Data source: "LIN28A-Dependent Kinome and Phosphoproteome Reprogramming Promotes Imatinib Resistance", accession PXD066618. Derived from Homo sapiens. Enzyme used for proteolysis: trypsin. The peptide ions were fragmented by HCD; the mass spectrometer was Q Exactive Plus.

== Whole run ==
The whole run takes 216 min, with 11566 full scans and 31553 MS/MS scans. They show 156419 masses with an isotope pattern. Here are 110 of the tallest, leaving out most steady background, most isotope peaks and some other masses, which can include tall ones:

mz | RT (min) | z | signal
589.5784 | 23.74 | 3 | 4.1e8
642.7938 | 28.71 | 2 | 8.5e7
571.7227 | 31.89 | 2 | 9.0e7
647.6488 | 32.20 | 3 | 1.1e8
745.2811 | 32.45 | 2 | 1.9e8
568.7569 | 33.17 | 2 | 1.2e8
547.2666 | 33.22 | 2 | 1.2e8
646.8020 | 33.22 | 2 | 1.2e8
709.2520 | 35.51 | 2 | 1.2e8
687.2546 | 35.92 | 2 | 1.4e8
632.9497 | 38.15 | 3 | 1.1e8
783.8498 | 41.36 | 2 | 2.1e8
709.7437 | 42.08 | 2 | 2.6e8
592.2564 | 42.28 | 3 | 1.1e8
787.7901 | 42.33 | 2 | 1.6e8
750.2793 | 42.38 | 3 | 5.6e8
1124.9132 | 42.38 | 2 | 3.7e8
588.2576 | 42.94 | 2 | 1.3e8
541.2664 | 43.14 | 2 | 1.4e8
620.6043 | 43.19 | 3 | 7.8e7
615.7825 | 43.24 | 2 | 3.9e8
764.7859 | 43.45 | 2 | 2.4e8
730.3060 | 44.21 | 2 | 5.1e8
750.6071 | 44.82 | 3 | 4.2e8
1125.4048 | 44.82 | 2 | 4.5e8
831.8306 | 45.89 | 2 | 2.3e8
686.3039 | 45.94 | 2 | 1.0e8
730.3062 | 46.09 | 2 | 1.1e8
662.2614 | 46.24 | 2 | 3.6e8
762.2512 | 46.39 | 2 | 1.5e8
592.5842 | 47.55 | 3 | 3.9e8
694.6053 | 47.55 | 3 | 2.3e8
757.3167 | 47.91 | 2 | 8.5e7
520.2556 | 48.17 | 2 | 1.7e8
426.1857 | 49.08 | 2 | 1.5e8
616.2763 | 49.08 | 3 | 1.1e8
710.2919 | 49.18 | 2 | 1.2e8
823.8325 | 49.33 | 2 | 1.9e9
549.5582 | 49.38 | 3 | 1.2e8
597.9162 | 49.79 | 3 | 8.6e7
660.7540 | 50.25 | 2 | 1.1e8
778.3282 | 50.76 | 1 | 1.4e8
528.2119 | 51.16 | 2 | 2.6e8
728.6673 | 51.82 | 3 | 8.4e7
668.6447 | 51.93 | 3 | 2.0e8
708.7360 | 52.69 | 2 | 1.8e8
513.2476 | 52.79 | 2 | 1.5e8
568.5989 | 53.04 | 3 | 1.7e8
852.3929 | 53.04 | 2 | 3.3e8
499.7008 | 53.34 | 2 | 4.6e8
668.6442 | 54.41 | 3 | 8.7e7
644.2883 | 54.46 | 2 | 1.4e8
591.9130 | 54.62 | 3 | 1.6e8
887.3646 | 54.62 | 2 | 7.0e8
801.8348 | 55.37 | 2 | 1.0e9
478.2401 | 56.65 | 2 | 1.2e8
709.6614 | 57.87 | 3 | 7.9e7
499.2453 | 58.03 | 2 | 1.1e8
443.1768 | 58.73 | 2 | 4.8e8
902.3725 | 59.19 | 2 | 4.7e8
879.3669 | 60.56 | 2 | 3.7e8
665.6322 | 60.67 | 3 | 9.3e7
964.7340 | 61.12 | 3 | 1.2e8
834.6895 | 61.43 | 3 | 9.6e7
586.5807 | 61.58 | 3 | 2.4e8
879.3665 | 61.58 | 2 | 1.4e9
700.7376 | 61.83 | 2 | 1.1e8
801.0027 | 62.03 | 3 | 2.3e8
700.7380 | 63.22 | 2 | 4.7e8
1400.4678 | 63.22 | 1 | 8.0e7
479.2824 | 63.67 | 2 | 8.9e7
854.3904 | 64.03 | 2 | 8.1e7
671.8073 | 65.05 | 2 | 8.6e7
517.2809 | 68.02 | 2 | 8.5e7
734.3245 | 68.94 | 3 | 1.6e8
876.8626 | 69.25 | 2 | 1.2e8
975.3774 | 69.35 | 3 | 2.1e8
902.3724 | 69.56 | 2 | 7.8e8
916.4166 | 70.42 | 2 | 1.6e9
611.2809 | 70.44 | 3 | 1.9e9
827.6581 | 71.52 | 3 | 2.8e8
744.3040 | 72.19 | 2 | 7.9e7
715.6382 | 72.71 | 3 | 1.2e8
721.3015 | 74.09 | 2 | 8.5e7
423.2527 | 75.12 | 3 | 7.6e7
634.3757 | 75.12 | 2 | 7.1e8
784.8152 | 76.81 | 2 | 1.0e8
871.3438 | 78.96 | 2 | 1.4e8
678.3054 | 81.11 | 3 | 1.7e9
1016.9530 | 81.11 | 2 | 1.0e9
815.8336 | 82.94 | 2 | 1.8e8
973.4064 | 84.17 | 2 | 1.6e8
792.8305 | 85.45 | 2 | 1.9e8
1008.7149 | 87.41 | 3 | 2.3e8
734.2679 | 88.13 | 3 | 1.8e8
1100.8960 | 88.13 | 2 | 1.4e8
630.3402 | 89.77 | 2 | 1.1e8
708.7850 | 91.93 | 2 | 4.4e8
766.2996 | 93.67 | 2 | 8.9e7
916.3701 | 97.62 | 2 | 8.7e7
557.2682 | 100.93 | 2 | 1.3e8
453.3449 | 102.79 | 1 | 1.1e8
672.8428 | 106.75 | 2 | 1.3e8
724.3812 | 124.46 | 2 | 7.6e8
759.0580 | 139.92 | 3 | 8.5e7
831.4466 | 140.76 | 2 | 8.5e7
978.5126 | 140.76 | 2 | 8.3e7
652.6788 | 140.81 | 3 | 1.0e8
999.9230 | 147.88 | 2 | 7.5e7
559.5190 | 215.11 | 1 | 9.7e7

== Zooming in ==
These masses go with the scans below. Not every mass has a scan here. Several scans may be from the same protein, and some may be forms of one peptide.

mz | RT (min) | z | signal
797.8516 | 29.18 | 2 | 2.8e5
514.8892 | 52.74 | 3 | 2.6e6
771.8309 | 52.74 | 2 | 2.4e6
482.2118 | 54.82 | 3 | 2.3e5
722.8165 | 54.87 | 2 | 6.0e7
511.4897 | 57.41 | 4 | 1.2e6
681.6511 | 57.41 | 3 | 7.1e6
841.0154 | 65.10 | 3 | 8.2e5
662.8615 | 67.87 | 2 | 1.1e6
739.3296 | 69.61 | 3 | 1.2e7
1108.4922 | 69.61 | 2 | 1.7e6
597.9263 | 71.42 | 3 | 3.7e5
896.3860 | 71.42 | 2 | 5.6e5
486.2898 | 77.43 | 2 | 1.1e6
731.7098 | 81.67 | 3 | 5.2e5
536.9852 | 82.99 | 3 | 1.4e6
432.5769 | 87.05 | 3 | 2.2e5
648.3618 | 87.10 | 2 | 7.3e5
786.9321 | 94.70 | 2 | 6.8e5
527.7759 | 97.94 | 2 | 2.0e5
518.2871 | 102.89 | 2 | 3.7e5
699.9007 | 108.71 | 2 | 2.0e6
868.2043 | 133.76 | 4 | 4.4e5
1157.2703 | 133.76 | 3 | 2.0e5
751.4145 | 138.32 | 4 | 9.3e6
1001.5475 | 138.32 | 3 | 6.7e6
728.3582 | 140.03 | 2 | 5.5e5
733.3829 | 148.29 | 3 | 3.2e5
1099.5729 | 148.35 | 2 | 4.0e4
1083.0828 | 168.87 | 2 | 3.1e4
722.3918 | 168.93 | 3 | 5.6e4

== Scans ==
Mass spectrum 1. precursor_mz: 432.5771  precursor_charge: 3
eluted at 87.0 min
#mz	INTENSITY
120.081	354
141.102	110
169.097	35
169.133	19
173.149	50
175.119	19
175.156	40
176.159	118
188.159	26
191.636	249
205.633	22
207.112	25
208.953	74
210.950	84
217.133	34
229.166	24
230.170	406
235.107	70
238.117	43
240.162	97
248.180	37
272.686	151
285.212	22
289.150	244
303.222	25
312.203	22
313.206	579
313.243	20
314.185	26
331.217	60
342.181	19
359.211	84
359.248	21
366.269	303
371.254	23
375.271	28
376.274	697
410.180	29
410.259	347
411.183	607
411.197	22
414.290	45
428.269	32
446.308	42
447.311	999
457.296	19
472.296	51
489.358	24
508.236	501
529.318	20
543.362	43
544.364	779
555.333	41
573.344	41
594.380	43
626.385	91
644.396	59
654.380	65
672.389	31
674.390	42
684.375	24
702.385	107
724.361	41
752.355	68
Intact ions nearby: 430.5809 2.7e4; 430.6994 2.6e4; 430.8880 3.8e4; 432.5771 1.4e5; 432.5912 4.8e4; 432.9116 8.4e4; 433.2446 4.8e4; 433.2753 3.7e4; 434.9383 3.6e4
Top candidate: (tmt)-T(ph)PPFPAK(tmt)
Confidence: 98%
Close rivals: -
From: Phosphatase and actin regulator 4 (PHACTR4, Q8IZ21)
Assignments: 120.081 Imm-F; 141.102 int. PA-CO; 169.097 int. PA; 230.170 tag ion; 272.686 y3²⁺; 342.181 int. PPF; 359.248 y1-NH3; 376.274 y1; 410.259 b2-H3PO4; 411.183 b1; 447.311 y2; 508.236 b2; 544.364 y3; 654.380 b4-H3PO4; 724.361 a4; 752.355 b4

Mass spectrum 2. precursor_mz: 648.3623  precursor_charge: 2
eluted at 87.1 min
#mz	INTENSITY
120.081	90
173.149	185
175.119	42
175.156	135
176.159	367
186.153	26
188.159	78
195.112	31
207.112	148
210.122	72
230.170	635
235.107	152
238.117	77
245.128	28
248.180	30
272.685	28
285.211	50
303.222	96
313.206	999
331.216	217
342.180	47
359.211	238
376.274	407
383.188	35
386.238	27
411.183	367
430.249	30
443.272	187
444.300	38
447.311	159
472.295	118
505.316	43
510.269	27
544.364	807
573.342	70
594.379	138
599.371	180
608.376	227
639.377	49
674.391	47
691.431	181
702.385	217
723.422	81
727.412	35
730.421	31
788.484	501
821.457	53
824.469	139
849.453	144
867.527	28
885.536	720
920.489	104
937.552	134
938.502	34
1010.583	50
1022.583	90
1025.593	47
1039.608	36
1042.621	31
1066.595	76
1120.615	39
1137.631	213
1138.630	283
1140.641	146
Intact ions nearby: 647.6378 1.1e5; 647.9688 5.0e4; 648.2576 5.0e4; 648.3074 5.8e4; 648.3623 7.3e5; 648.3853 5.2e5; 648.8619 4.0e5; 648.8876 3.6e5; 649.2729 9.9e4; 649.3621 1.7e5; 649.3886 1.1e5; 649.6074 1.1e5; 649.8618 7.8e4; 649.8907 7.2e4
The same neutral mass as scan 1, at another charge and at about the same time. The peaks in common include scan 1's b1, y1, y2 and y3.
Top candidate: (tmt)-T(ph)PPFPAK(tmt)
Confidence: 99%
Close rivals: -
From: Phosphatase and actin regulator 4 (PHACTR4, Q8IZ21)
Assignments: 120.081 Imm-F; 230.170 tag ion; 342.180 int. PPF; 376.274 y1; 383.188 a1; 411.183 b1; 443.272 y6²⁺; 447.311 y2; 510.269 int. PPFPA; 544.364 y3; 599.371 p-H3PO4²⁺; 691.431 y4; 788.484 y5; 885.536 y6
Probable co-eluting peptide: (tmt)-ELTEFAK(tmt), 2+, precursor 648.39. Ions: 472.295 b2; 573.342 b3; 594.379 y3; 702.385 b4; 723.422 y4; 824.469 y5; 849.453 b5; 920.489 b6; 937.552 y6

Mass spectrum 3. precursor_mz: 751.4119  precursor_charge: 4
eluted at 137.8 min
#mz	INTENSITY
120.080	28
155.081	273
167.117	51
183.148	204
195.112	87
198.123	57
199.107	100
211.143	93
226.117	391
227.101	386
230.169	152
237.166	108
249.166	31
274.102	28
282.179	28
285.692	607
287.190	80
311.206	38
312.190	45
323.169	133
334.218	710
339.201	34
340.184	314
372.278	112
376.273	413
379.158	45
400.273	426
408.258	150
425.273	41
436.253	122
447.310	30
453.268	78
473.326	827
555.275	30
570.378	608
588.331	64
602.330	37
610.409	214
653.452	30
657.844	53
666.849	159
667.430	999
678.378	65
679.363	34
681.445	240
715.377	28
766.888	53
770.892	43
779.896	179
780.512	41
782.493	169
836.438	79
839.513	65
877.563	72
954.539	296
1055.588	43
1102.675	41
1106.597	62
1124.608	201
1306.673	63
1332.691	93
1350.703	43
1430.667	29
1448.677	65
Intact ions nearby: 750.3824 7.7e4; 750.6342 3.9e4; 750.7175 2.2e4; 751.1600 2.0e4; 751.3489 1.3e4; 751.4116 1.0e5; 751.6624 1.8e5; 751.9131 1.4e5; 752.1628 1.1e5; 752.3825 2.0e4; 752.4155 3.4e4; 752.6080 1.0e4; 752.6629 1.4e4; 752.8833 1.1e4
Top candidate: (tmt)-GIPLATGDTS(ph)PEPELLPGAPLPPPK(tmt)
Confidence: 98%
Close rivals: -
From: Eukaryotic translation initiation factor 3 subunit G (EIF3G, O75821)
Assignments: 155.081 int. PG; 167.117 int. PP-CO; 183.148 int. IP-CO; 195.112 int. PP; 199.107 int. PE-CO; 211.143 int. IP; 226.117 int. PGA; 227.101 int. PE; 230.169 tag ion; 237.166 y2²⁺; 274.102 int. TGD; 282.179 int. PLA; 285.692 y3²⁺; 287.190 b1; 323.169 int. PGAP; 334.218 y4²⁺; 339.201 int. LPGA; 340.184 int. PEL; 372.278 a2; 376.273 y1; 400.273 b2; 436.253 int. PGAPL; 453.268 int. PELL; 473.326 y2; 555.275 int. PLATGD; 570.378 y3; 610.409 b4; 653.452 a5; 667.430 y4; 679.363 int. PEPELL; 681.445 b5; 780.512 y5; 782.493 b6; 839.513 b7; 877.563 y6; 954.539 b8; 1055.588 b9; 1102.675 y9; 1124.608 b10-H3PO4; 1350.703 b12-H3PO4; 1430.667 b12-H2O; 1448.677 b12

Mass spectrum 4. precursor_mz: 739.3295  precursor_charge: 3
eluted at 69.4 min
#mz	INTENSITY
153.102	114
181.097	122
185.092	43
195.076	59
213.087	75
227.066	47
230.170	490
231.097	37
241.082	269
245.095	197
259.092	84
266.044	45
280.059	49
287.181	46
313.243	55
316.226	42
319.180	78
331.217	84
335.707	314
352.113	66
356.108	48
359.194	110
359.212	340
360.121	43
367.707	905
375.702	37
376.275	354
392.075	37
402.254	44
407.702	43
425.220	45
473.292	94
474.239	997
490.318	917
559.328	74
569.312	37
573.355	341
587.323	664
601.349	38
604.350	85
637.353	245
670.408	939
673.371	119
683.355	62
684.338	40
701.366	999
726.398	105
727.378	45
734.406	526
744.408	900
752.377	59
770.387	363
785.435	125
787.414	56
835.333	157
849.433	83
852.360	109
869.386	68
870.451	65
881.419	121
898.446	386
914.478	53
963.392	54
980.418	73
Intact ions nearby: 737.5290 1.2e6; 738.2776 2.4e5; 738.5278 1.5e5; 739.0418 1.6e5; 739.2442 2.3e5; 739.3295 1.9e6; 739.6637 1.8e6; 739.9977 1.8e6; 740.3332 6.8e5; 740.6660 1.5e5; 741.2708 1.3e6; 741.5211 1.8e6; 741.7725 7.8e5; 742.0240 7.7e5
Top candidate: (tmt)-EDLNC(triox)QEEEDPM(ox)NK(tmt)
Confidence: 90%
Close rivals: -
From: Eukaryotic translation initiation factor 3 subunit G (EIF3G, O75821)
Assignments: 185.092 int. DP-CO; 213.087 int. DP; 230.170 tag ion; 231.097 int. EE-CO; 241.082 int. EE-H2O; 245.095 int. PM(ox); 259.092 int. EE; 266.044 int. NC(triox); 280.059 int. C(triox)Q; 287.181 y3-CH4SO²⁺; 319.180 y3²⁺; 331.217 a1; 335.707 y4-CH4SO²⁺; 359.194 y4-NH3²⁺; 359.212 b1; 360.121 int. DPM(ox); 367.707 y4²⁺; 376.275 y1; 425.220 y5²⁺; 473.292 y2-NH3; 474.239 b2; 490.318 y2; 559.328 a3; 569.312 b3-H2O; 573.355 y3-CH4SO; 587.323 b3; 637.353 y3; 670.408 y4-CH4SO; 673.371 a4; 683.355 b4-H2O; 684.338 b4-NH3; 701.366 b4; 734.406 y4; 785.435 y5-CH4SO; 835.333 b5-NH3; 849.433 y5; 852.360 b5; 914.478 y6-CH4SO; 963.392 b6-NH3; 980.418 b6

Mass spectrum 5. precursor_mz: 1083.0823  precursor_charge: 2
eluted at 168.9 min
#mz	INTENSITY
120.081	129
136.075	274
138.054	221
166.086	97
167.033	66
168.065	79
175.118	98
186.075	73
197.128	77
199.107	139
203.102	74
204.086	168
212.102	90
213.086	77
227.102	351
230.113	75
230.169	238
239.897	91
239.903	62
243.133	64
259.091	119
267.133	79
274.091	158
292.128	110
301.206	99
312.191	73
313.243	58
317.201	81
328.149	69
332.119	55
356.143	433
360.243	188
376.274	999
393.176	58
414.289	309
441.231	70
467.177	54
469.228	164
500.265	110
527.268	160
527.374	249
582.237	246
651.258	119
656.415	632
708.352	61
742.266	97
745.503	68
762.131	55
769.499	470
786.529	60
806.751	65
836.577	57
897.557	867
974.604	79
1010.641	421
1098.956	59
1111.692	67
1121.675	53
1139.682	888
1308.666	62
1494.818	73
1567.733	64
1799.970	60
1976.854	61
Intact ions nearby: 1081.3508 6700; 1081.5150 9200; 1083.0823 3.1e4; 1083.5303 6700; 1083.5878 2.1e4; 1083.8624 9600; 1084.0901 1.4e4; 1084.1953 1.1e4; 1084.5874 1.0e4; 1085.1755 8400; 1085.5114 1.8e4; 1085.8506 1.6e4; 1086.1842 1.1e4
Top candidate: (tmt)-ALLELQLEPEELYQTF
Confidence: 99%
Close rivals: -
From: Elongation factor 2 (EEF2, P13639)
Assignments: 120.081 Imm-F; 136.075 Imm-Y; 166.086 y1; 199.107 int. EP-CO; 212.102 int. QT-H2O; 227.102 int. EP; 230.113 int. QT; 230.169 tag ion; 243.133 int. LE; 259.091 int. EE; 267.133 y2; 292.128 int. YQ; 301.206 b1; 356.143 int. EPE; 393.176 int. YQT; 414.289 b2; 469.228 int. LEPE; 527.374 b3; 656.415 b4; 769.499 b5; 897.557 b6; 1010.641 b7; 1111.692 a8; 1121.675 b8-H2O; 1139.682 b8; 1494.818 b11

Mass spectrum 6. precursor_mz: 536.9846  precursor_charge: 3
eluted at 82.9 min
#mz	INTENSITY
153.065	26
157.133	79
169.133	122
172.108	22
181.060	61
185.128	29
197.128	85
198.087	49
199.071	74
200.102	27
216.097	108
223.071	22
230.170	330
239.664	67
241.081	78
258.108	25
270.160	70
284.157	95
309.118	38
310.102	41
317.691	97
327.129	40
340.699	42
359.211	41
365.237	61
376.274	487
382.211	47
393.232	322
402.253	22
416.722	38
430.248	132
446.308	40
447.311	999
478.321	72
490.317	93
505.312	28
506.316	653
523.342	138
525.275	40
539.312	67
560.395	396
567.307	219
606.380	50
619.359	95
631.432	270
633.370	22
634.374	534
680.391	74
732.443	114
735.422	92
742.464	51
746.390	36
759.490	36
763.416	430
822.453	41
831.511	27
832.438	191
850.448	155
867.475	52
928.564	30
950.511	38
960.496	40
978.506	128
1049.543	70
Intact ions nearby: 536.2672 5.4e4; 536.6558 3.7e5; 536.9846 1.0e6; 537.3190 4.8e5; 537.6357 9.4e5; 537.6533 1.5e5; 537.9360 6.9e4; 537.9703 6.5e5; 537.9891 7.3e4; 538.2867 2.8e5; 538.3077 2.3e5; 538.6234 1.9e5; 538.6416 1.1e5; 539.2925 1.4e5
Top candidate: (tmt)-YIQESQALAK(tmt)
Confidence: 99%
Close rivals: -
From: Alpha-fetoprotein (AFP, P02771)
Assignments: 157.133 int. AL-CO; 172.108 int. QA-CO; 185.128 int. AL; 198.087 int. SQ-H2O; 200.102 int. QA; 216.097 int. SQ; 230.170 tag ion; 258.108 int. QE; 365.237 a1; 376.274 y1; 393.232 b1; 447.311 y2; 478.321 a2; 506.316 b2; 560.395 y3; 606.380 a3; 631.432 y4; 634.374 b3; 735.422 a4; 742.464 y5-NH3; 746.390 b4-NH3; 759.490 y5; 763.416 b4; 822.453 a5; 832.438 b5-H2O; 850.448 b5; 950.511 a6; 960.496 b6-H2O; 978.506 b6; 1049.543 b7

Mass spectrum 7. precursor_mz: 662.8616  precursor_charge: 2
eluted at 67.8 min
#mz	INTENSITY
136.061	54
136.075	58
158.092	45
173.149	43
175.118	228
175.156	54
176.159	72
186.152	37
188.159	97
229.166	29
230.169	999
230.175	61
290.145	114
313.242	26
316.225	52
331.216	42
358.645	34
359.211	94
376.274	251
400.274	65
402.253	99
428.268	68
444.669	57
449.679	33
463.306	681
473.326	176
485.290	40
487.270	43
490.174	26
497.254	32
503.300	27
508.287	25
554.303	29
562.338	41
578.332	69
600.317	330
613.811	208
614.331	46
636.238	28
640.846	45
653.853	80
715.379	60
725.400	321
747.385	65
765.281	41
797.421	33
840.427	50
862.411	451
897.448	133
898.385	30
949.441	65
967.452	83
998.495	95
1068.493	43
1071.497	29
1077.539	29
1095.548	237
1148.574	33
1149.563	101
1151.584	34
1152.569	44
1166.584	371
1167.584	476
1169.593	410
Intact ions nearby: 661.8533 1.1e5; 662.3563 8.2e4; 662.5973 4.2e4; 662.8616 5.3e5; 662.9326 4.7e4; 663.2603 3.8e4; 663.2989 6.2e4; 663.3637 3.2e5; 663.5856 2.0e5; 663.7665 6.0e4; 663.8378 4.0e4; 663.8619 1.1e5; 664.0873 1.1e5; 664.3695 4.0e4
Top candidate: (tmt)-PTGDFDSK(tmt)
Confidence: 99%
Close rivals: -
From: Eukaryotic translation initiation factor 3 subunit G (EIF3G, O75821)
Assignments: 230.169 tag ion; 376.274 y1; 400.274 a2; 428.268 b2; 463.306 y2; 485.290 b3; 578.332 y3; 600.317 b4; 653.853 p-H2O²⁺; 725.400 y4; 747.385 b5; 840.427 y5; 862.411 b6; 897.448 y6; 949.441 b7; 998.495 y7

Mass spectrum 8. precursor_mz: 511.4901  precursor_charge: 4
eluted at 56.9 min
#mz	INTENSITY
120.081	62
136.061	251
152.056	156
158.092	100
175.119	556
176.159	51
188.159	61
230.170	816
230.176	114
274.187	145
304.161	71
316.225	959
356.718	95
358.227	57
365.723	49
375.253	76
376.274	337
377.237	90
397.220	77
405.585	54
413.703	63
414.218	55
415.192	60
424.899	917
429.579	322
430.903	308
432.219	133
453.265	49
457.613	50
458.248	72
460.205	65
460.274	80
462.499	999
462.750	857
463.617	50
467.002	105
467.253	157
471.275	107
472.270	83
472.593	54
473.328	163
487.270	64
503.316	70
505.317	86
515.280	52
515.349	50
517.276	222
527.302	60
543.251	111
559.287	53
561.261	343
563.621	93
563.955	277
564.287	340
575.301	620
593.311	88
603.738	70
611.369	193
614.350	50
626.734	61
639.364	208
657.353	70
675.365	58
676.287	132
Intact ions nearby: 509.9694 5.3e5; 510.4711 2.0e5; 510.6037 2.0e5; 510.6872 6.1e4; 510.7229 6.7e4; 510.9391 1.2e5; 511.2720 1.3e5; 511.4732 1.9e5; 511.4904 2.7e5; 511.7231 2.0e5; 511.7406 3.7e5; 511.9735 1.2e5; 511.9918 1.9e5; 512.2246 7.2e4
Top candidate: (tmt)-FT(ph)DT(ph)RK(tmt)DEQER
Confidence: 99%
Close rivals: -
From: Elongation factor 2 (EEF2, P13639)
Assignments: 120.081 Imm-F; 158.092 y1-NH3; 175.119 y1; 230.170 tag ion; 304.161 y2; 377.237 b1; 397.220 y7³⁺; 415.192 y3-NH3; 432.219 y3; 460.274 b2-H3PO4; 517.276 y6²⁺; 543.251 y4-H2O; 561.261 y4; 575.301 b3-H3PO4; 676.287 y5

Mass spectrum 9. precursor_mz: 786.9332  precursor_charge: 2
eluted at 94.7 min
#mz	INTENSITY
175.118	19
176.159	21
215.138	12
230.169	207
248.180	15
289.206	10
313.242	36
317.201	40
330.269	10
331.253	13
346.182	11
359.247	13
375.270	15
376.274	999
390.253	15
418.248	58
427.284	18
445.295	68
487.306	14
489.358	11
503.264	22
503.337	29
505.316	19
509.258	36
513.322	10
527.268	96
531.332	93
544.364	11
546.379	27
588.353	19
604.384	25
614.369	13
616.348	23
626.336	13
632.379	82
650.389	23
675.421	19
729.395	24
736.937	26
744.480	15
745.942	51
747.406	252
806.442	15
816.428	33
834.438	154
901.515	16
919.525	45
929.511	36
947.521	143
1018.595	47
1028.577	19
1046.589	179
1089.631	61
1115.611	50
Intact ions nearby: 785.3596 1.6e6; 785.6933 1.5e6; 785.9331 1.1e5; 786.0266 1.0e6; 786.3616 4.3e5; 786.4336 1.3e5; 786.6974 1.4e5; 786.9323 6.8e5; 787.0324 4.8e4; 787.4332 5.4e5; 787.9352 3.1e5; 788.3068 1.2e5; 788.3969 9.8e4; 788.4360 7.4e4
Top candidate: (tmt)-STLTDSLVC(triox)K(tmt)
Confidence: 90%
Close rivals: -
From: Elongation factor 2 (EEF2, P13639)
Assignments: 215.138 int. TL; 230.169 tag ion; 289.206 a1; 317.201 b1; 359.247 y1-NH3; 376.274 y1; 390.253 a2; 418.248 b2; 503.337 a3; 509.258 y2-H2O; 513.322 b3-H2O; 527.268 y2; 531.332 b3; 604.384 a4; 614.369 b4-H2O; 626.336 y3; 632.379 b4; 729.395 b5-H2O; 747.406 b5; 806.442 a6; 816.428 b6-H2O; 834.438 b6; 919.525 a7; 929.511 b7-H2O; 947.521 b7; 1018.595 a8; 1028.577 b8-H2O; 1046.589 b8

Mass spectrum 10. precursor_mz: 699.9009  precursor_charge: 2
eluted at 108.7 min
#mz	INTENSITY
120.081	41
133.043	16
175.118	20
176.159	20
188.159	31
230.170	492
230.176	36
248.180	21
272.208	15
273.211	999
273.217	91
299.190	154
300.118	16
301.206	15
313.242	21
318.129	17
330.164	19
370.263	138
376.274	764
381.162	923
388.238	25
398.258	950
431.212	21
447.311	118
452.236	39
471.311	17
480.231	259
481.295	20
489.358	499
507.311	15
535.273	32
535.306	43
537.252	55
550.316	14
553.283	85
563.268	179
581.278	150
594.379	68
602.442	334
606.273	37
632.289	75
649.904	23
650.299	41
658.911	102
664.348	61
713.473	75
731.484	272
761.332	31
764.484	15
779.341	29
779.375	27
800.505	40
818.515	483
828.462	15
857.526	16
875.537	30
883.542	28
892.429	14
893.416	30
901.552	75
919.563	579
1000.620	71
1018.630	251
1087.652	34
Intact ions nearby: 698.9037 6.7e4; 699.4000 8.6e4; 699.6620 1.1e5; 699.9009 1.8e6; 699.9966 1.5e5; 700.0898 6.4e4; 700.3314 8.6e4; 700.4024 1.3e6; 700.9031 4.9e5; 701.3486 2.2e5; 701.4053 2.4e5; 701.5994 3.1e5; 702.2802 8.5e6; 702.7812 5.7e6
Top candidate: (tmt)-C(triox)VTSELLK(tmt)
Confidence: 90%
Close rivals: -
From: Eukaryotic translation initiation factor 3 subunit G (EIF3G, O75821)
Assignments: 230.170 tag ion; 300.118 int. TSE-H2O; 318.129 int. TSE; 330.164 int. SEL; 376.274 y1; 381.162 b1; 431.212 int. TSEL; 452.236 a2; 480.231 b2; 489.358 y2; 553.283 a3; 563.268 b3-H2O; 581.278 b3; 602.442 y3; 650.299 b4-H2O; 713.473 y4-H2O; 731.484 y4; 779.341 b5-H2O; 800.505 y5-H2O; 818.515 y5; 892.429 b6-H2O; 901.552 y6-H2O; 919.563 y6; 1000.620 y7-H2O; 1018.630 y7

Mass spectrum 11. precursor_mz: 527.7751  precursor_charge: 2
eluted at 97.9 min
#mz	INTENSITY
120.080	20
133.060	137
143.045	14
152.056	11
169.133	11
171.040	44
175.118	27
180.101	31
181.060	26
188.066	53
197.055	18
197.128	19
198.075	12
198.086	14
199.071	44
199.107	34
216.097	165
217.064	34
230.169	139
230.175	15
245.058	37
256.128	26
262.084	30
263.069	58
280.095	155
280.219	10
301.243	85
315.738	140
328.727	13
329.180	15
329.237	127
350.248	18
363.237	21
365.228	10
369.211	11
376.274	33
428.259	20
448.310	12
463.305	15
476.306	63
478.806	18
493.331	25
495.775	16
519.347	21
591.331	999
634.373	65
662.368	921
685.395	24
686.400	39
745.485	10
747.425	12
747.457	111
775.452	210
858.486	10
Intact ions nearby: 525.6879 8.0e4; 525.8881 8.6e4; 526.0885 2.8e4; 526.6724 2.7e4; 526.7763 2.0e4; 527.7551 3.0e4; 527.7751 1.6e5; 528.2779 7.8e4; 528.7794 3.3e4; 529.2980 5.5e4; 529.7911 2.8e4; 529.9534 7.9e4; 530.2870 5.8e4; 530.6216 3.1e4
Top candidate: (tmt)-VFDAIM(ox)N
Confidence: 99%
Close rivals: -
From: Elongation factor 2 (EEF2, P13639)
Assignments: 120.080 Imm-F; 133.060 y1; 216.097 y2-CH4SO; 230.169 tag ion; 262.084 y2-H2O; 263.069 y2-NH3; 280.095 y2; 301.243 a1; 329.180 y3-CH4SO; 329.237 b1; 448.310 a2; 476.306 b2; 495.775 p-CH4SO²⁺; 591.331 b3; 634.373 a4; 662.368 b4; 747.457 a5; 775.452 b5; 858.486 b6-CH4SO

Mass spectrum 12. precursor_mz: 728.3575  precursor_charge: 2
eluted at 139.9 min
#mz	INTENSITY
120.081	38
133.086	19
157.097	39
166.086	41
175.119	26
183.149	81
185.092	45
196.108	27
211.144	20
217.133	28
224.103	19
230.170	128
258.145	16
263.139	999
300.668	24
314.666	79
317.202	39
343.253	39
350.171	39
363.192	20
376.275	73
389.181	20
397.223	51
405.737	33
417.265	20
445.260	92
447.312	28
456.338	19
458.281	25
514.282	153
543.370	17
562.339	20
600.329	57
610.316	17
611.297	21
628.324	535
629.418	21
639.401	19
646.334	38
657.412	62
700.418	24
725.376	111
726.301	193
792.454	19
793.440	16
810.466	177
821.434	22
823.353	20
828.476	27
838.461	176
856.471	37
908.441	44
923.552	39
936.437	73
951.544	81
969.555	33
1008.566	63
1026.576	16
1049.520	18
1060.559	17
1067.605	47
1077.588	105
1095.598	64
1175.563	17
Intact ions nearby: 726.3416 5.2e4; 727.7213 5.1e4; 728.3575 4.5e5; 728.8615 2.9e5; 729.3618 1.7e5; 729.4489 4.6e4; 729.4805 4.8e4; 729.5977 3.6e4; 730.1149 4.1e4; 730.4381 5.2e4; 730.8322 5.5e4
Top candidate: (tmt)-SQS(ph)NPILGSPF
Confidence: 99%
Close rivals: -
From: Mitogen-activated protein kinase kinase kinase 20 (MAP3K20, Q9NYL2)
Assignments: 120.081 Imm-F; 157.097 int. SP-CO; 166.086 y1; 183.149 int. PI-CO; 185.092 int. SP; 211.144 int. PI; 230.170 tag ion; 258.145 int. LGS; 263.139 y2; 317.202 b1; 350.171 y3; 389.181 y4-H2O; 417.265 a2; 445.260 b2; 514.282 b3-H3PO4; 628.324 b4-H3PO4; 725.376 b5-H3PO4; 726.301 b4; 823.353 b5; 838.461 b6-H3PO4; 908.441 a6; 936.437 b6; 951.544 b7-H3PO4; 1008.566 b8-H3PO4; 1049.520 b7; 1095.598 b9-H3PO4; 1175.563 b9-H2O

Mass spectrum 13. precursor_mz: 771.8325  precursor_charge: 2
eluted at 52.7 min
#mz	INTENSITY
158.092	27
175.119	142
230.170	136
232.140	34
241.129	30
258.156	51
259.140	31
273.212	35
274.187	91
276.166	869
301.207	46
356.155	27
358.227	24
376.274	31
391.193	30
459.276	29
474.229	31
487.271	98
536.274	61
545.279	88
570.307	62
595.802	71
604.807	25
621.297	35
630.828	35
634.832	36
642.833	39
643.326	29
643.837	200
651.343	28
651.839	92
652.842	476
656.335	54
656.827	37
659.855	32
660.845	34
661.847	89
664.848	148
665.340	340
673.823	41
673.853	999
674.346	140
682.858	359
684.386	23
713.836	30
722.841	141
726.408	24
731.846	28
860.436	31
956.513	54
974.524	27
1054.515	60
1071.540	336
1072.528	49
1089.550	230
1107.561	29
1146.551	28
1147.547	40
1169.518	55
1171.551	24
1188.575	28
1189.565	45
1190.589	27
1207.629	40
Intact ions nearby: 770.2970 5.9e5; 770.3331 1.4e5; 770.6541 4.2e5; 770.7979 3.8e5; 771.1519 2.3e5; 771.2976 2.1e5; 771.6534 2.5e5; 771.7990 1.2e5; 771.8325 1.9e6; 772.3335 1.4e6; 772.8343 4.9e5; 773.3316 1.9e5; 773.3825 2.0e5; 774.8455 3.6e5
Top candidate: (tmt)-AGET(ph)RFT(ph)DTR
Confidence: 90%
Close rivals: (tmt)-AGET(ph)RFTDT(ph)R, probability 10%
From: Elongation factor 2 (EEF2, P13639)
Assignments, taking the likeliest candidate: 158.092 y1-NH3; 175.119 y1; 230.170 tag ion; 258.156 y2-H2O; 259.140 y2-NH3; 273.212 a1; 276.166 y2; 301.207 b1; 358.227 b2; 391.193 y3; 459.276 a3; 474.229 y4-H3PO4; 487.271 b3; 570.307 b4-H3PO4; 621.297 y5-H3PO4; 722.841 p-H3PO4²⁺; 726.408 b5-H3PO4; 1169.518 b8-H3PO4

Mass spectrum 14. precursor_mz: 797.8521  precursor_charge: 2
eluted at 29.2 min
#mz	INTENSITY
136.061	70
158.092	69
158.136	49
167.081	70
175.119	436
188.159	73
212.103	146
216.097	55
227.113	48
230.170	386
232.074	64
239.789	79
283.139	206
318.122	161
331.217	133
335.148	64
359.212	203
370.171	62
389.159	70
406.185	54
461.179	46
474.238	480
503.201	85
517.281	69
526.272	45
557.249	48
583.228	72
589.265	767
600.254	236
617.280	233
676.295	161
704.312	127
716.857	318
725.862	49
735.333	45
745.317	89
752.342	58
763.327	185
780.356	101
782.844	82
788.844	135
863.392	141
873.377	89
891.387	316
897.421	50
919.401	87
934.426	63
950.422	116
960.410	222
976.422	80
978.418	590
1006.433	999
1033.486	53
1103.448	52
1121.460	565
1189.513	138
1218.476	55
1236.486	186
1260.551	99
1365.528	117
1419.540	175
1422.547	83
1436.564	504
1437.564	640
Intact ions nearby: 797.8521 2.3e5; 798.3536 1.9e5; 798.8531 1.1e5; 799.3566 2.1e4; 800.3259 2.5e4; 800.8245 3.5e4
Top candidate: (tmt)-EDDSSQSPNAC(cam)R
Confidence: 99%
Close rivals: -
From: Endoplasmic reticulum-Golgi intermediate compartment protein 2 (ERGIC2, Q96RQ1)
Assignments: 158.092 y1-NH3; 175.119 y1; 212.103 int. PN; 216.097 int. SQ; 230.170 tag ion; 232.074 int. AC(cam); 283.139 int. PNA; 318.122 y2-NH3; 331.217 a1; 335.148 y2; 359.212 b1; 370.171 int. SPNA; 389.159 y3-NH3; 406.185 y3; 474.238 b2; 503.201 y4-NH3; 589.265 b3; 600.254 y5-NH3; 617.280 y5; 676.295 b4; 704.312 y6; 735.333 a5; 745.317 b5-H2O; 763.327 b5; 788.844 p-H2O²⁺; 863.392 a6; 873.377 b6-H2O; 891.387 b6; 919.401 y8; 950.422 a7; 960.410 b7-H2O; 978.418 b7; 1006.433 y9; 1103.448 y10-H2O; 1121.460 y10; 1189.513 b9; 1218.476 y11-H2O; 1236.486 y11; 1260.551 b10

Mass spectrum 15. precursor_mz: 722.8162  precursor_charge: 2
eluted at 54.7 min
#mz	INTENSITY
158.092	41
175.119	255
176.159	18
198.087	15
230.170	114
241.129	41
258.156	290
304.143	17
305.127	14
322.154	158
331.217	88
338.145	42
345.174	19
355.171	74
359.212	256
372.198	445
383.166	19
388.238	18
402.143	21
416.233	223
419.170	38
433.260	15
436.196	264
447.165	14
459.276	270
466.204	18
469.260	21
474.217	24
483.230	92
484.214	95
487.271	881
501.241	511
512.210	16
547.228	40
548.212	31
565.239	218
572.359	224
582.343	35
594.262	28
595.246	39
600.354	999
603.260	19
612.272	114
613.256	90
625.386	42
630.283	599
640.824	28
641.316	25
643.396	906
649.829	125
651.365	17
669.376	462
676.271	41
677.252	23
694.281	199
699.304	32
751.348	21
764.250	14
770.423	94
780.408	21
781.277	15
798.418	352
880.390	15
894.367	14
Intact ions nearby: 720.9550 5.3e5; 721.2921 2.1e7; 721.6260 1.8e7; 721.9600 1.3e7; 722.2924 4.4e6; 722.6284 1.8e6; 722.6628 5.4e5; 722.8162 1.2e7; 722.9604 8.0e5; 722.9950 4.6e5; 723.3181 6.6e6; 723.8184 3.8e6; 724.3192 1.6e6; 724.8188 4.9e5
Top candidate: (tmt)-EGALC(triox)EENM(ox)R
Confidence: 90%
Close rivals: -
From: Elongation factor 2 (EEF2, P13639)
Assignments: 158.092 y1-NH3; 175.119 y1; 230.170 tag ion; 258.156 y2-CH4SO; 304.143 y2-H2O; 305.127 y2-NH3; 322.154 y2; 331.217 a1; 359.212 b1; 372.198 y3-CH4SO; 388.238 a2; 416.233 b2; 419.170 y3-NH3; 436.196 y3; 459.276 a3; 469.260 b3-H2O; 487.271 b3; 501.241 y4-CH4SO; 547.228 y4-H2O; 548.212 y4-NH3; 565.239 y4; 572.359 a4; 582.343 b4-H2O; 600.354 b4; 630.283 y5-CH4SO; 676.271 y5-H2O; 677.252 y5-NH3; 694.281 y5; 751.348 b5; 781.277 y6-CH4SO; 880.390 b6

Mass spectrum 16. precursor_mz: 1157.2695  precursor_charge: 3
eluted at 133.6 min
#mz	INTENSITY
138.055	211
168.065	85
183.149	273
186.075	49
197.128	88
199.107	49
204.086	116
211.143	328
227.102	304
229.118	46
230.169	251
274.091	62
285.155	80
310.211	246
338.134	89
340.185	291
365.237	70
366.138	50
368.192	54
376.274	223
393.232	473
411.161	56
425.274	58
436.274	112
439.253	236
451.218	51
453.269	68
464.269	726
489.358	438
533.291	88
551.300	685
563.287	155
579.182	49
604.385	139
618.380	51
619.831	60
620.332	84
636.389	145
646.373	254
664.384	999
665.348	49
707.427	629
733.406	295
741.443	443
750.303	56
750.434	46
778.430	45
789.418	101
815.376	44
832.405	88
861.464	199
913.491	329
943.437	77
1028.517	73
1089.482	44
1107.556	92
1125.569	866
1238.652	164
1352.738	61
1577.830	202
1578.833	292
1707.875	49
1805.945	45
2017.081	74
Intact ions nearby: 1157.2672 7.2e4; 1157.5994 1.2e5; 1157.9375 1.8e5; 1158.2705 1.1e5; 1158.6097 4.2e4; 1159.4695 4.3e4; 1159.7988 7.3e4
Top candidate: (tmt)-YASIC(triox)QQNGIVPIVEPEILPDGDHDLK(tmt)
Confidence: 90%
Close rivals: -
From: Fructose-bisphosphate aldolase A (ALDOA, P04075) (or a close relative)
Assignments: 183.149 int. PI-CO; 197.128 int. VP; 199.107 int. EP-CO; 211.143 int. PI; 227.102 int. EP; 229.118 int. VE; 230.169 tag ion; 285.155 int. NGI; 310.211 int. IVP; 340.185 int. PEI; 365.237 a1; 376.274 y1; 393.232 b1; 436.274 a2; 439.253 int. PIVE; 453.269 int. PEIL; 464.269 b2; 489.358 y2; 533.291 b3-H2O; 551.300 b3; 563.287 y8²⁺; 604.385 y3; 619.831 y9²⁺; 620.332 y9²⁺ iso1; 636.389 a4; 646.373 b4-H2O; 664.384 b4; 665.348 int. PIVEPE; 741.443 y4; 789.418 y12²⁺; 815.376 b5; 913.491 y6; 943.437 b6; 1028.517 y7; 1107.556 y8-H2O; 1125.569 y8; 1238.652 y9; 1577.830 y12; 1578.833 y12 iso1; 1805.945 y14

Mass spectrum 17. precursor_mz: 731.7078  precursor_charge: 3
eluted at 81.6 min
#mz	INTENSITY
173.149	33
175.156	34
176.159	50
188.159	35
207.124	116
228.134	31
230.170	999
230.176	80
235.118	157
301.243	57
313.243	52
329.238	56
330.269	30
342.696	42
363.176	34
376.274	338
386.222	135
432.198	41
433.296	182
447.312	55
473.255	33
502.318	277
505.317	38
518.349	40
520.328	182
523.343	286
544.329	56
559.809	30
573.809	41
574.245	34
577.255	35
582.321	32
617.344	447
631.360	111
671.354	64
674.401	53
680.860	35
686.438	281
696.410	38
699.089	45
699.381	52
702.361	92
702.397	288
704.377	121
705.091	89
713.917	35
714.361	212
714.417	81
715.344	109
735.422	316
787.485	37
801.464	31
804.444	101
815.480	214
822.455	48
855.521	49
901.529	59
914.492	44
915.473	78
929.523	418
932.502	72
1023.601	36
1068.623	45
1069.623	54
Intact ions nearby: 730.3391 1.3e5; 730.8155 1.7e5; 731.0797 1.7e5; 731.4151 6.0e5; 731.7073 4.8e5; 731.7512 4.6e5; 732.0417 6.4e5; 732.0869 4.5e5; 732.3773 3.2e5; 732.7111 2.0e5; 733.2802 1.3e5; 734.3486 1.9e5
Top candidate: (tmt)-VSQSALNPHQS(ph)PDFK(tmt)
Confidence: 99%
Close rivals: -
From: Mitogen-activated protein kinase kinase kinase 20 (MAP3K20, Q9NYL2)
Assignments: 230.170 tag ion; 301.243 a1; 329.238 b1; 363.176 int. PHQ; 376.274 y1; 523.343 y2; 544.329 b3; 573.809 b9-NH3²⁺; 582.321 b9²⁺; 631.360 b4; 674.401 a5; 680.860 b11-H3PO4²⁺; 702.397 b5; 735.422 y4; 787.485 a6; 804.444 y5-H3PO4; 815.480 b6; 901.529 a7; 929.523 b7; 932.502 y6-H3PO4

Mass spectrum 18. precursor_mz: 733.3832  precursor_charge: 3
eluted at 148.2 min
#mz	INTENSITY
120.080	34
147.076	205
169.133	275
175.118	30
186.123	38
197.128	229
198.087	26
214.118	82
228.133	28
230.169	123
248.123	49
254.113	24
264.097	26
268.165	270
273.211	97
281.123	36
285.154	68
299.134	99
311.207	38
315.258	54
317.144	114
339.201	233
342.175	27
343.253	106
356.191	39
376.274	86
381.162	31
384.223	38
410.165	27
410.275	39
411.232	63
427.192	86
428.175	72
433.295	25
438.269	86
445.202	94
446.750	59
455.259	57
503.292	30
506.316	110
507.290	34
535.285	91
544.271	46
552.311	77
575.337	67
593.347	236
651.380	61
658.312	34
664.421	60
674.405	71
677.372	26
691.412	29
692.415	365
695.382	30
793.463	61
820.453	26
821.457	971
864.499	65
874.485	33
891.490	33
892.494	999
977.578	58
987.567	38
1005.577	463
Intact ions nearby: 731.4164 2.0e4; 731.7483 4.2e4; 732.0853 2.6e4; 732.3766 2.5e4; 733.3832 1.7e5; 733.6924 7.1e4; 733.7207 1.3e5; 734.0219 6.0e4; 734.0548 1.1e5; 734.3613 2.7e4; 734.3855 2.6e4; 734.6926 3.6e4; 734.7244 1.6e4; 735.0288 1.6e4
Top candidate: (tmt)-IYSVEALPVAAVNVQS(ph)TQ
Confidence: 95%
Close rivals: -
From: FAST kinase domain-containing protein 2, mitochondrial (FASTKD2, Q9NYY8)
Assignments: 147.076 y1; 169.133 int. PV-CO; 186.123 int. VN-CO; 197.128 int. PV; 214.118 int. VN; 228.133 int. VQ; 230.169 tag ion; 248.123 y2; 268.165 int. PVA; 285.154 int. AVN; 315.258 a1; 317.144 y3-H3PO4; 339.201 int. PVAA; 342.175 int. NVQ; 343.253 b1; 356.191 int. AAVN; 384.223 int. AVNV; 438.269 int. PVAAV; 445.202 y4-H3PO4; 506.316 b2; 544.271 y5-H3PO4; 552.311 int. PVAAVN; 575.337 b3-H2O; 593.347 b3; 658.312 y6-H3PO4; 664.421 a4; 674.405 b4-H2O; 692.415 b4; 793.463 a5; 821.457 b5; 864.499 a6; 874.485 b6-H2O; 892.494 b6; 977.578 a7; 987.567 b7-H2O; 1005.577 b7

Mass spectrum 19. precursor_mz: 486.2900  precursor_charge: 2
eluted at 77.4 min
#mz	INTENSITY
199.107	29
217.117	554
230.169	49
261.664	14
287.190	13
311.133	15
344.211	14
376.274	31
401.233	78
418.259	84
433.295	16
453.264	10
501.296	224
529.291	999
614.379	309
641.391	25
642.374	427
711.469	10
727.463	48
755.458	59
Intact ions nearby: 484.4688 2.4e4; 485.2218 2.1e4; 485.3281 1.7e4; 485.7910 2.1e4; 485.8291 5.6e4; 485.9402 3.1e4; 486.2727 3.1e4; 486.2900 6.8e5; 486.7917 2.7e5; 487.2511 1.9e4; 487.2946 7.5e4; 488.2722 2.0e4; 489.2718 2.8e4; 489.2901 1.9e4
Top candidate: (tmt)-GGGQIIPT
Confidence: 99%
Close rivals: -
From: Elongation factor 2 (EEF2, P13639) (or a close relative)
Assignments: 199.107 y2-H2O; 217.117 y2; 230.169 tag ion; 287.190 b1; 344.211 b2; 401.233 b3; 501.296 a4; 529.291 b4; 614.379 a5; 642.374 b5; 727.463 a6; 755.458 b6

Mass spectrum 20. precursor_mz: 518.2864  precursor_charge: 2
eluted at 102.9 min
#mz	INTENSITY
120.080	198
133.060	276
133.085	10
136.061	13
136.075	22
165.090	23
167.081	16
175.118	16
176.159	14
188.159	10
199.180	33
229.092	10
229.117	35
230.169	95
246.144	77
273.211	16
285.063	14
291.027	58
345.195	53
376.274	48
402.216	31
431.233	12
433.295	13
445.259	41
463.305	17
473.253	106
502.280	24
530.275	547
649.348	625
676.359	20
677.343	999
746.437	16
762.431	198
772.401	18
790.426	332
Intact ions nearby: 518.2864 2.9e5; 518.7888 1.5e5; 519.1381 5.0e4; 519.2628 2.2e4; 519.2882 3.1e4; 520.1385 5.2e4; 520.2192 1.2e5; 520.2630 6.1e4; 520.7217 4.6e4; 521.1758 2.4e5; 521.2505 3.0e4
Top candidate: (tmt)-DGAGFLIN
Confidence: 99%
Close rivals: -
From: Elongation factor 2 (EEF2, P13639)
Assignments: 120.080 Imm-F; 133.060 y1; 229.117 y2-NH3; 230.169 tag ion; 246.144 y2; 345.195 b1; 402.216 b2; 445.259 a3; 473.253 b3; 502.280 a4; 530.275 b4; 649.348 a5; 677.343 b5; 762.431 a6; 790.426 b6

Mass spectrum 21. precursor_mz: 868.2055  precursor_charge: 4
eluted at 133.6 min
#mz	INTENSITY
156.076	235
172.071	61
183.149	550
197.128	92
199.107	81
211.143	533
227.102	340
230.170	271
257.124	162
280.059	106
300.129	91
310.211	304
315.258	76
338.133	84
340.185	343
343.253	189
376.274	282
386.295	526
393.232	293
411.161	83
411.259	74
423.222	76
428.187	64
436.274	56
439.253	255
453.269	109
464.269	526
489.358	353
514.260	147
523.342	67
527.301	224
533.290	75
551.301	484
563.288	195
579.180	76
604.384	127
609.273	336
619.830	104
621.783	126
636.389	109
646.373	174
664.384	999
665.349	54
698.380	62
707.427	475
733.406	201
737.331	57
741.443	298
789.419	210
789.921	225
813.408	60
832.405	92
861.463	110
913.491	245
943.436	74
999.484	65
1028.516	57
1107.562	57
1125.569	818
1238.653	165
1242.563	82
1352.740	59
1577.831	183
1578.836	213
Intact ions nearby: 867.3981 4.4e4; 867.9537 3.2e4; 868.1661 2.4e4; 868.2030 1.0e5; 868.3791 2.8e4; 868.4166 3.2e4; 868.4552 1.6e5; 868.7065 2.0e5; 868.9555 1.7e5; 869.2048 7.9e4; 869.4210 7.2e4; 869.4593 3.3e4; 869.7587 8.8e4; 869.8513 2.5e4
Same neutral mass as scan 16, at another charge and at about the same time. Shared peaks include that scan's y6, y7, y8, y8²⁺, y9, y9²⁺, y12 and y12²⁺.
Top candidate: (tmt)-YASIC(triox)QQNGIVPIVEPEILPDGDHDLK(tmt)
Confidence: 85%
Close rivals: other, probability 15%
From: Fructose-bisphosphate aldolase A (ALDOA, P04075) (or a close relative)
Assignments: 172.071 int. NG; 183.149 int. PI-CO; 197.128 int. VP; 199.107 int. EP-CO; 211.143 int. PI; 227.102 int. EP; 230.170 tag ion; 257.124 int. QQ; 280.059 int. C(triox)Q; 300.129 int. QNG; 310.211 int. IVP; 340.185 int. PEI; 376.274 y1; 393.232 b1; 428.187 int. QQNG; 436.274 a2; 439.253 int. PIVE; 453.269 int. PEIL; 464.269 b2; 489.358 y2; 533.290 b3-H2O; 551.301 b3; 563.288 y8²⁺; 604.384 y3; 619.830 y9²⁺; 636.389 a4; 646.373 b4-H2O; 664.384 b4; 665.349 int. PIVEPE; 741.443 y4; 789.419 y12²⁺; 789.921 y12²⁺ iso1; 913.491 y6; 943.436 b6; 1028.516 y7; 1107.562 y8-H2O; 1125.569 y8; 1238.653 y9; 1242.563 b9; 1577.831 y12; 1578.836 y12 iso1

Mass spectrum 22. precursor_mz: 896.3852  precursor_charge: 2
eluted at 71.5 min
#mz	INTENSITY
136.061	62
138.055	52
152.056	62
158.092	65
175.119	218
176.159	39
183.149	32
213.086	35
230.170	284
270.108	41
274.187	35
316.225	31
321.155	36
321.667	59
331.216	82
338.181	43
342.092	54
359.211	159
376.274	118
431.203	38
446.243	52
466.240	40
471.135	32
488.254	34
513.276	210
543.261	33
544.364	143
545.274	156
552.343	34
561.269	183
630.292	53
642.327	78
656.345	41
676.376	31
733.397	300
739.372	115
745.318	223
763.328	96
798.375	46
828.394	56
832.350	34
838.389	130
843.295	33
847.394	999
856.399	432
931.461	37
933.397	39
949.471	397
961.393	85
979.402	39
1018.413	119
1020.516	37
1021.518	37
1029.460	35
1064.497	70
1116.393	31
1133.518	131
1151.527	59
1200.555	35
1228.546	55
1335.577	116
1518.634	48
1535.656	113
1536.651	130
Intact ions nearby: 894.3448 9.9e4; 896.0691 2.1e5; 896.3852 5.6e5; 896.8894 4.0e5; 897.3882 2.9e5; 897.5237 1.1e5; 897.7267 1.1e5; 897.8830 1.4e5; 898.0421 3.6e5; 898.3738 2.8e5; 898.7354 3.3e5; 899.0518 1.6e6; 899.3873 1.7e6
Top candidate: (tmt)-ESDS(ph)DSEGPIQYR
Confidence: 99%
Close rivals: -
From: Phosphatase and actin regulator 4 (PHACTR4, Q8IZ21)
Assignments: 158.092 y1-NH3; 175.119 y1; 230.170 tag ion; 321.155 y2-NH3; 331.216 a1; 338.181 y2; 359.211 b1; 446.243 b2; 466.240 y3; 543.261 b3-H2O; 561.269 b3; 630.292 b4-H3PO4; 676.376 y5; 733.397 y6; 745.318 b5-H3PO4; 832.350 b6-H3PO4; 843.295 b5; 847.394 p-H3PO4²⁺; 931.461 y8-H2O; 949.471 y8; 961.393 b7-H3PO4; 1018.413 b8-H3PO4; 1064.497 y9; 1116.393 b8; 1133.518 y10-H3PO4; 1228.546 b10-H3PO4; 1335.577 y12-H3PO4

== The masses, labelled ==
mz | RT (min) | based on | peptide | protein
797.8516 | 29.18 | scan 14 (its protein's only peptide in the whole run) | (tmt)-EDDSSQSPNAC(cam)R | ERGIC2 (rests on one peptide)
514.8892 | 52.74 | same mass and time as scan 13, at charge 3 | (tmt)-AGET(ph)RFT(ph)DTR (site uncertain) | EEF2
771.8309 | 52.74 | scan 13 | (tmt)-AGET(ph)RFT(ph)DTR (site uncertain) | EEF2
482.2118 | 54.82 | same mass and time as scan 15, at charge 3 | (tmt)-EGALC(triox)EENM(ox)R | EEF2
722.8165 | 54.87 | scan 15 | (tmt)-EGALC(triox)EENM(ox)R | EEF2
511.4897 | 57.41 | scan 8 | (tmt)-FT(ph)DT(ph)RK(tmt)DEQER | EEF2
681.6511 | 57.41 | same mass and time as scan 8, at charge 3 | (tmt)-FT(ph)DT(ph)RK(tmt)DEQER | EEF2
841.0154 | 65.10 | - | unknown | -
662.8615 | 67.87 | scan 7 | (tmt)-PTGDFDSK(tmt) | EIF3G
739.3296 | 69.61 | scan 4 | (tmt)-EDLNC(triox)QEEEDPM(ox)NK(tmt) | EIF3G
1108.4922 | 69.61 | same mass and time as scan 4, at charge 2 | (tmt)-EDLNC(triox)QEEEDPM(ox)NK(tmt) | EIF3G
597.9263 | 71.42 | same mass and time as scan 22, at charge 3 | (tmt)-ESDS(ph)DSEGPIQYR | PHACTR4
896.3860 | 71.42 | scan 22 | (tmt)-ESDS(ph)DSEGPIQYR | PHACTR4
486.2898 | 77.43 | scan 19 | (tmt)-GGGQIIPT | EEF2 (or a close relative)
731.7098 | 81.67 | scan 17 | (tmt)-VSQSALNPHQS(ph)PDFK(tmt) | MAP3K20
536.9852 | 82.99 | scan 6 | (tmt)-YIQESQALAK(tmt) | AFP
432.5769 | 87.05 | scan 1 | (tmt)-T(ph)PPFPAK(tmt) | PHACTR4
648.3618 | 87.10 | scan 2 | (tmt)-T(ph)PPFPAK(tmt) | PHACTR4
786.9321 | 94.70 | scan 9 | (tmt)-STLTDSLVC(triox)K(tmt) | EEF2
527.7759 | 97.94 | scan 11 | (tmt)-VFDAIM(ox)N | EEF2
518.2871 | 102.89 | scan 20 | (tmt)-DGAGFLIN | EEF2
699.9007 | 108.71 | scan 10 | (tmt)-C(triox)VTSELLK(tmt) | EIF3G
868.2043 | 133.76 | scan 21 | (tmt)-YASIC(triox)QQNGIVPIVEPEILPDGDHDLK(tmt) | ALDOA (or a close relative)
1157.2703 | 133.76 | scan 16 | (tmt)-YASIC(triox)QQNGIVPIVEPEILPDGDHDLK(tmt) | ALDOA (or a close relative)
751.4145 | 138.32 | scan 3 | (tmt)-GIPLATGDTS(ph)PEPELLPGAPLPPPK(tmt) | EIF3G
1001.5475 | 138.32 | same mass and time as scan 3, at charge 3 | (tmt)-GIPLATGDTS(ph)PEPELLPGAPLPPPK(tmt) | EIF3G
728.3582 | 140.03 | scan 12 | (tmt)-SQS(ph)NPILGSPF | MAP3K20
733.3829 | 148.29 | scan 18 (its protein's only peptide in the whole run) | (tmt)-IYSVEALPVAAVNVQS(ph)TQ | FASTKD2 (rests on one peptide)
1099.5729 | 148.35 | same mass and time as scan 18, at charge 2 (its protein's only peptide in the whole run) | (tmt)-IYSVEALPVAAVNVQS(ph)TQ | FASTKD2 (rests on one peptide)
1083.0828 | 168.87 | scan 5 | (tmt)-ALLELQLEPEELYQTF | EEF2
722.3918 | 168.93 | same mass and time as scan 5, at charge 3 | (tmt)-ALLELQLEPEELYQTF | EEF2

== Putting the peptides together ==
- Scans 1, 2 and 22: 2 peptides of Phosphatase and actin regulator 4 (PHACTR4, Q8IZ21). These scans cover residues 358-364 and 513-525 of its 702 residues.
- Scans 3, 4, 7 and 10: 4 peptides of Eukaryotic translation initiation factor 3 subunit G (EIF3G, O75821). These scans cover residues 2-9, 25-57 and 135-148 of its 320 residues.
- Scans 5, 8, 9, 11, 13, 15, 19 and 20: 8 peptides of Elongation factor 2 (EEF2, P13639). These scans cover residues 33-42, 51-66, 94-101, 163-178, 300-306, 689-698 and 717-724 of its 858 residues. 1 of the peptides could also come from a close relative.
- Scans 12 and 17: 2 peptides of Mitogen-activated protein kinase kinase kinase 20 (MAP3K20, Q9NYL2). These scans cover residues 591-601 and 717-731 of its 800 residues.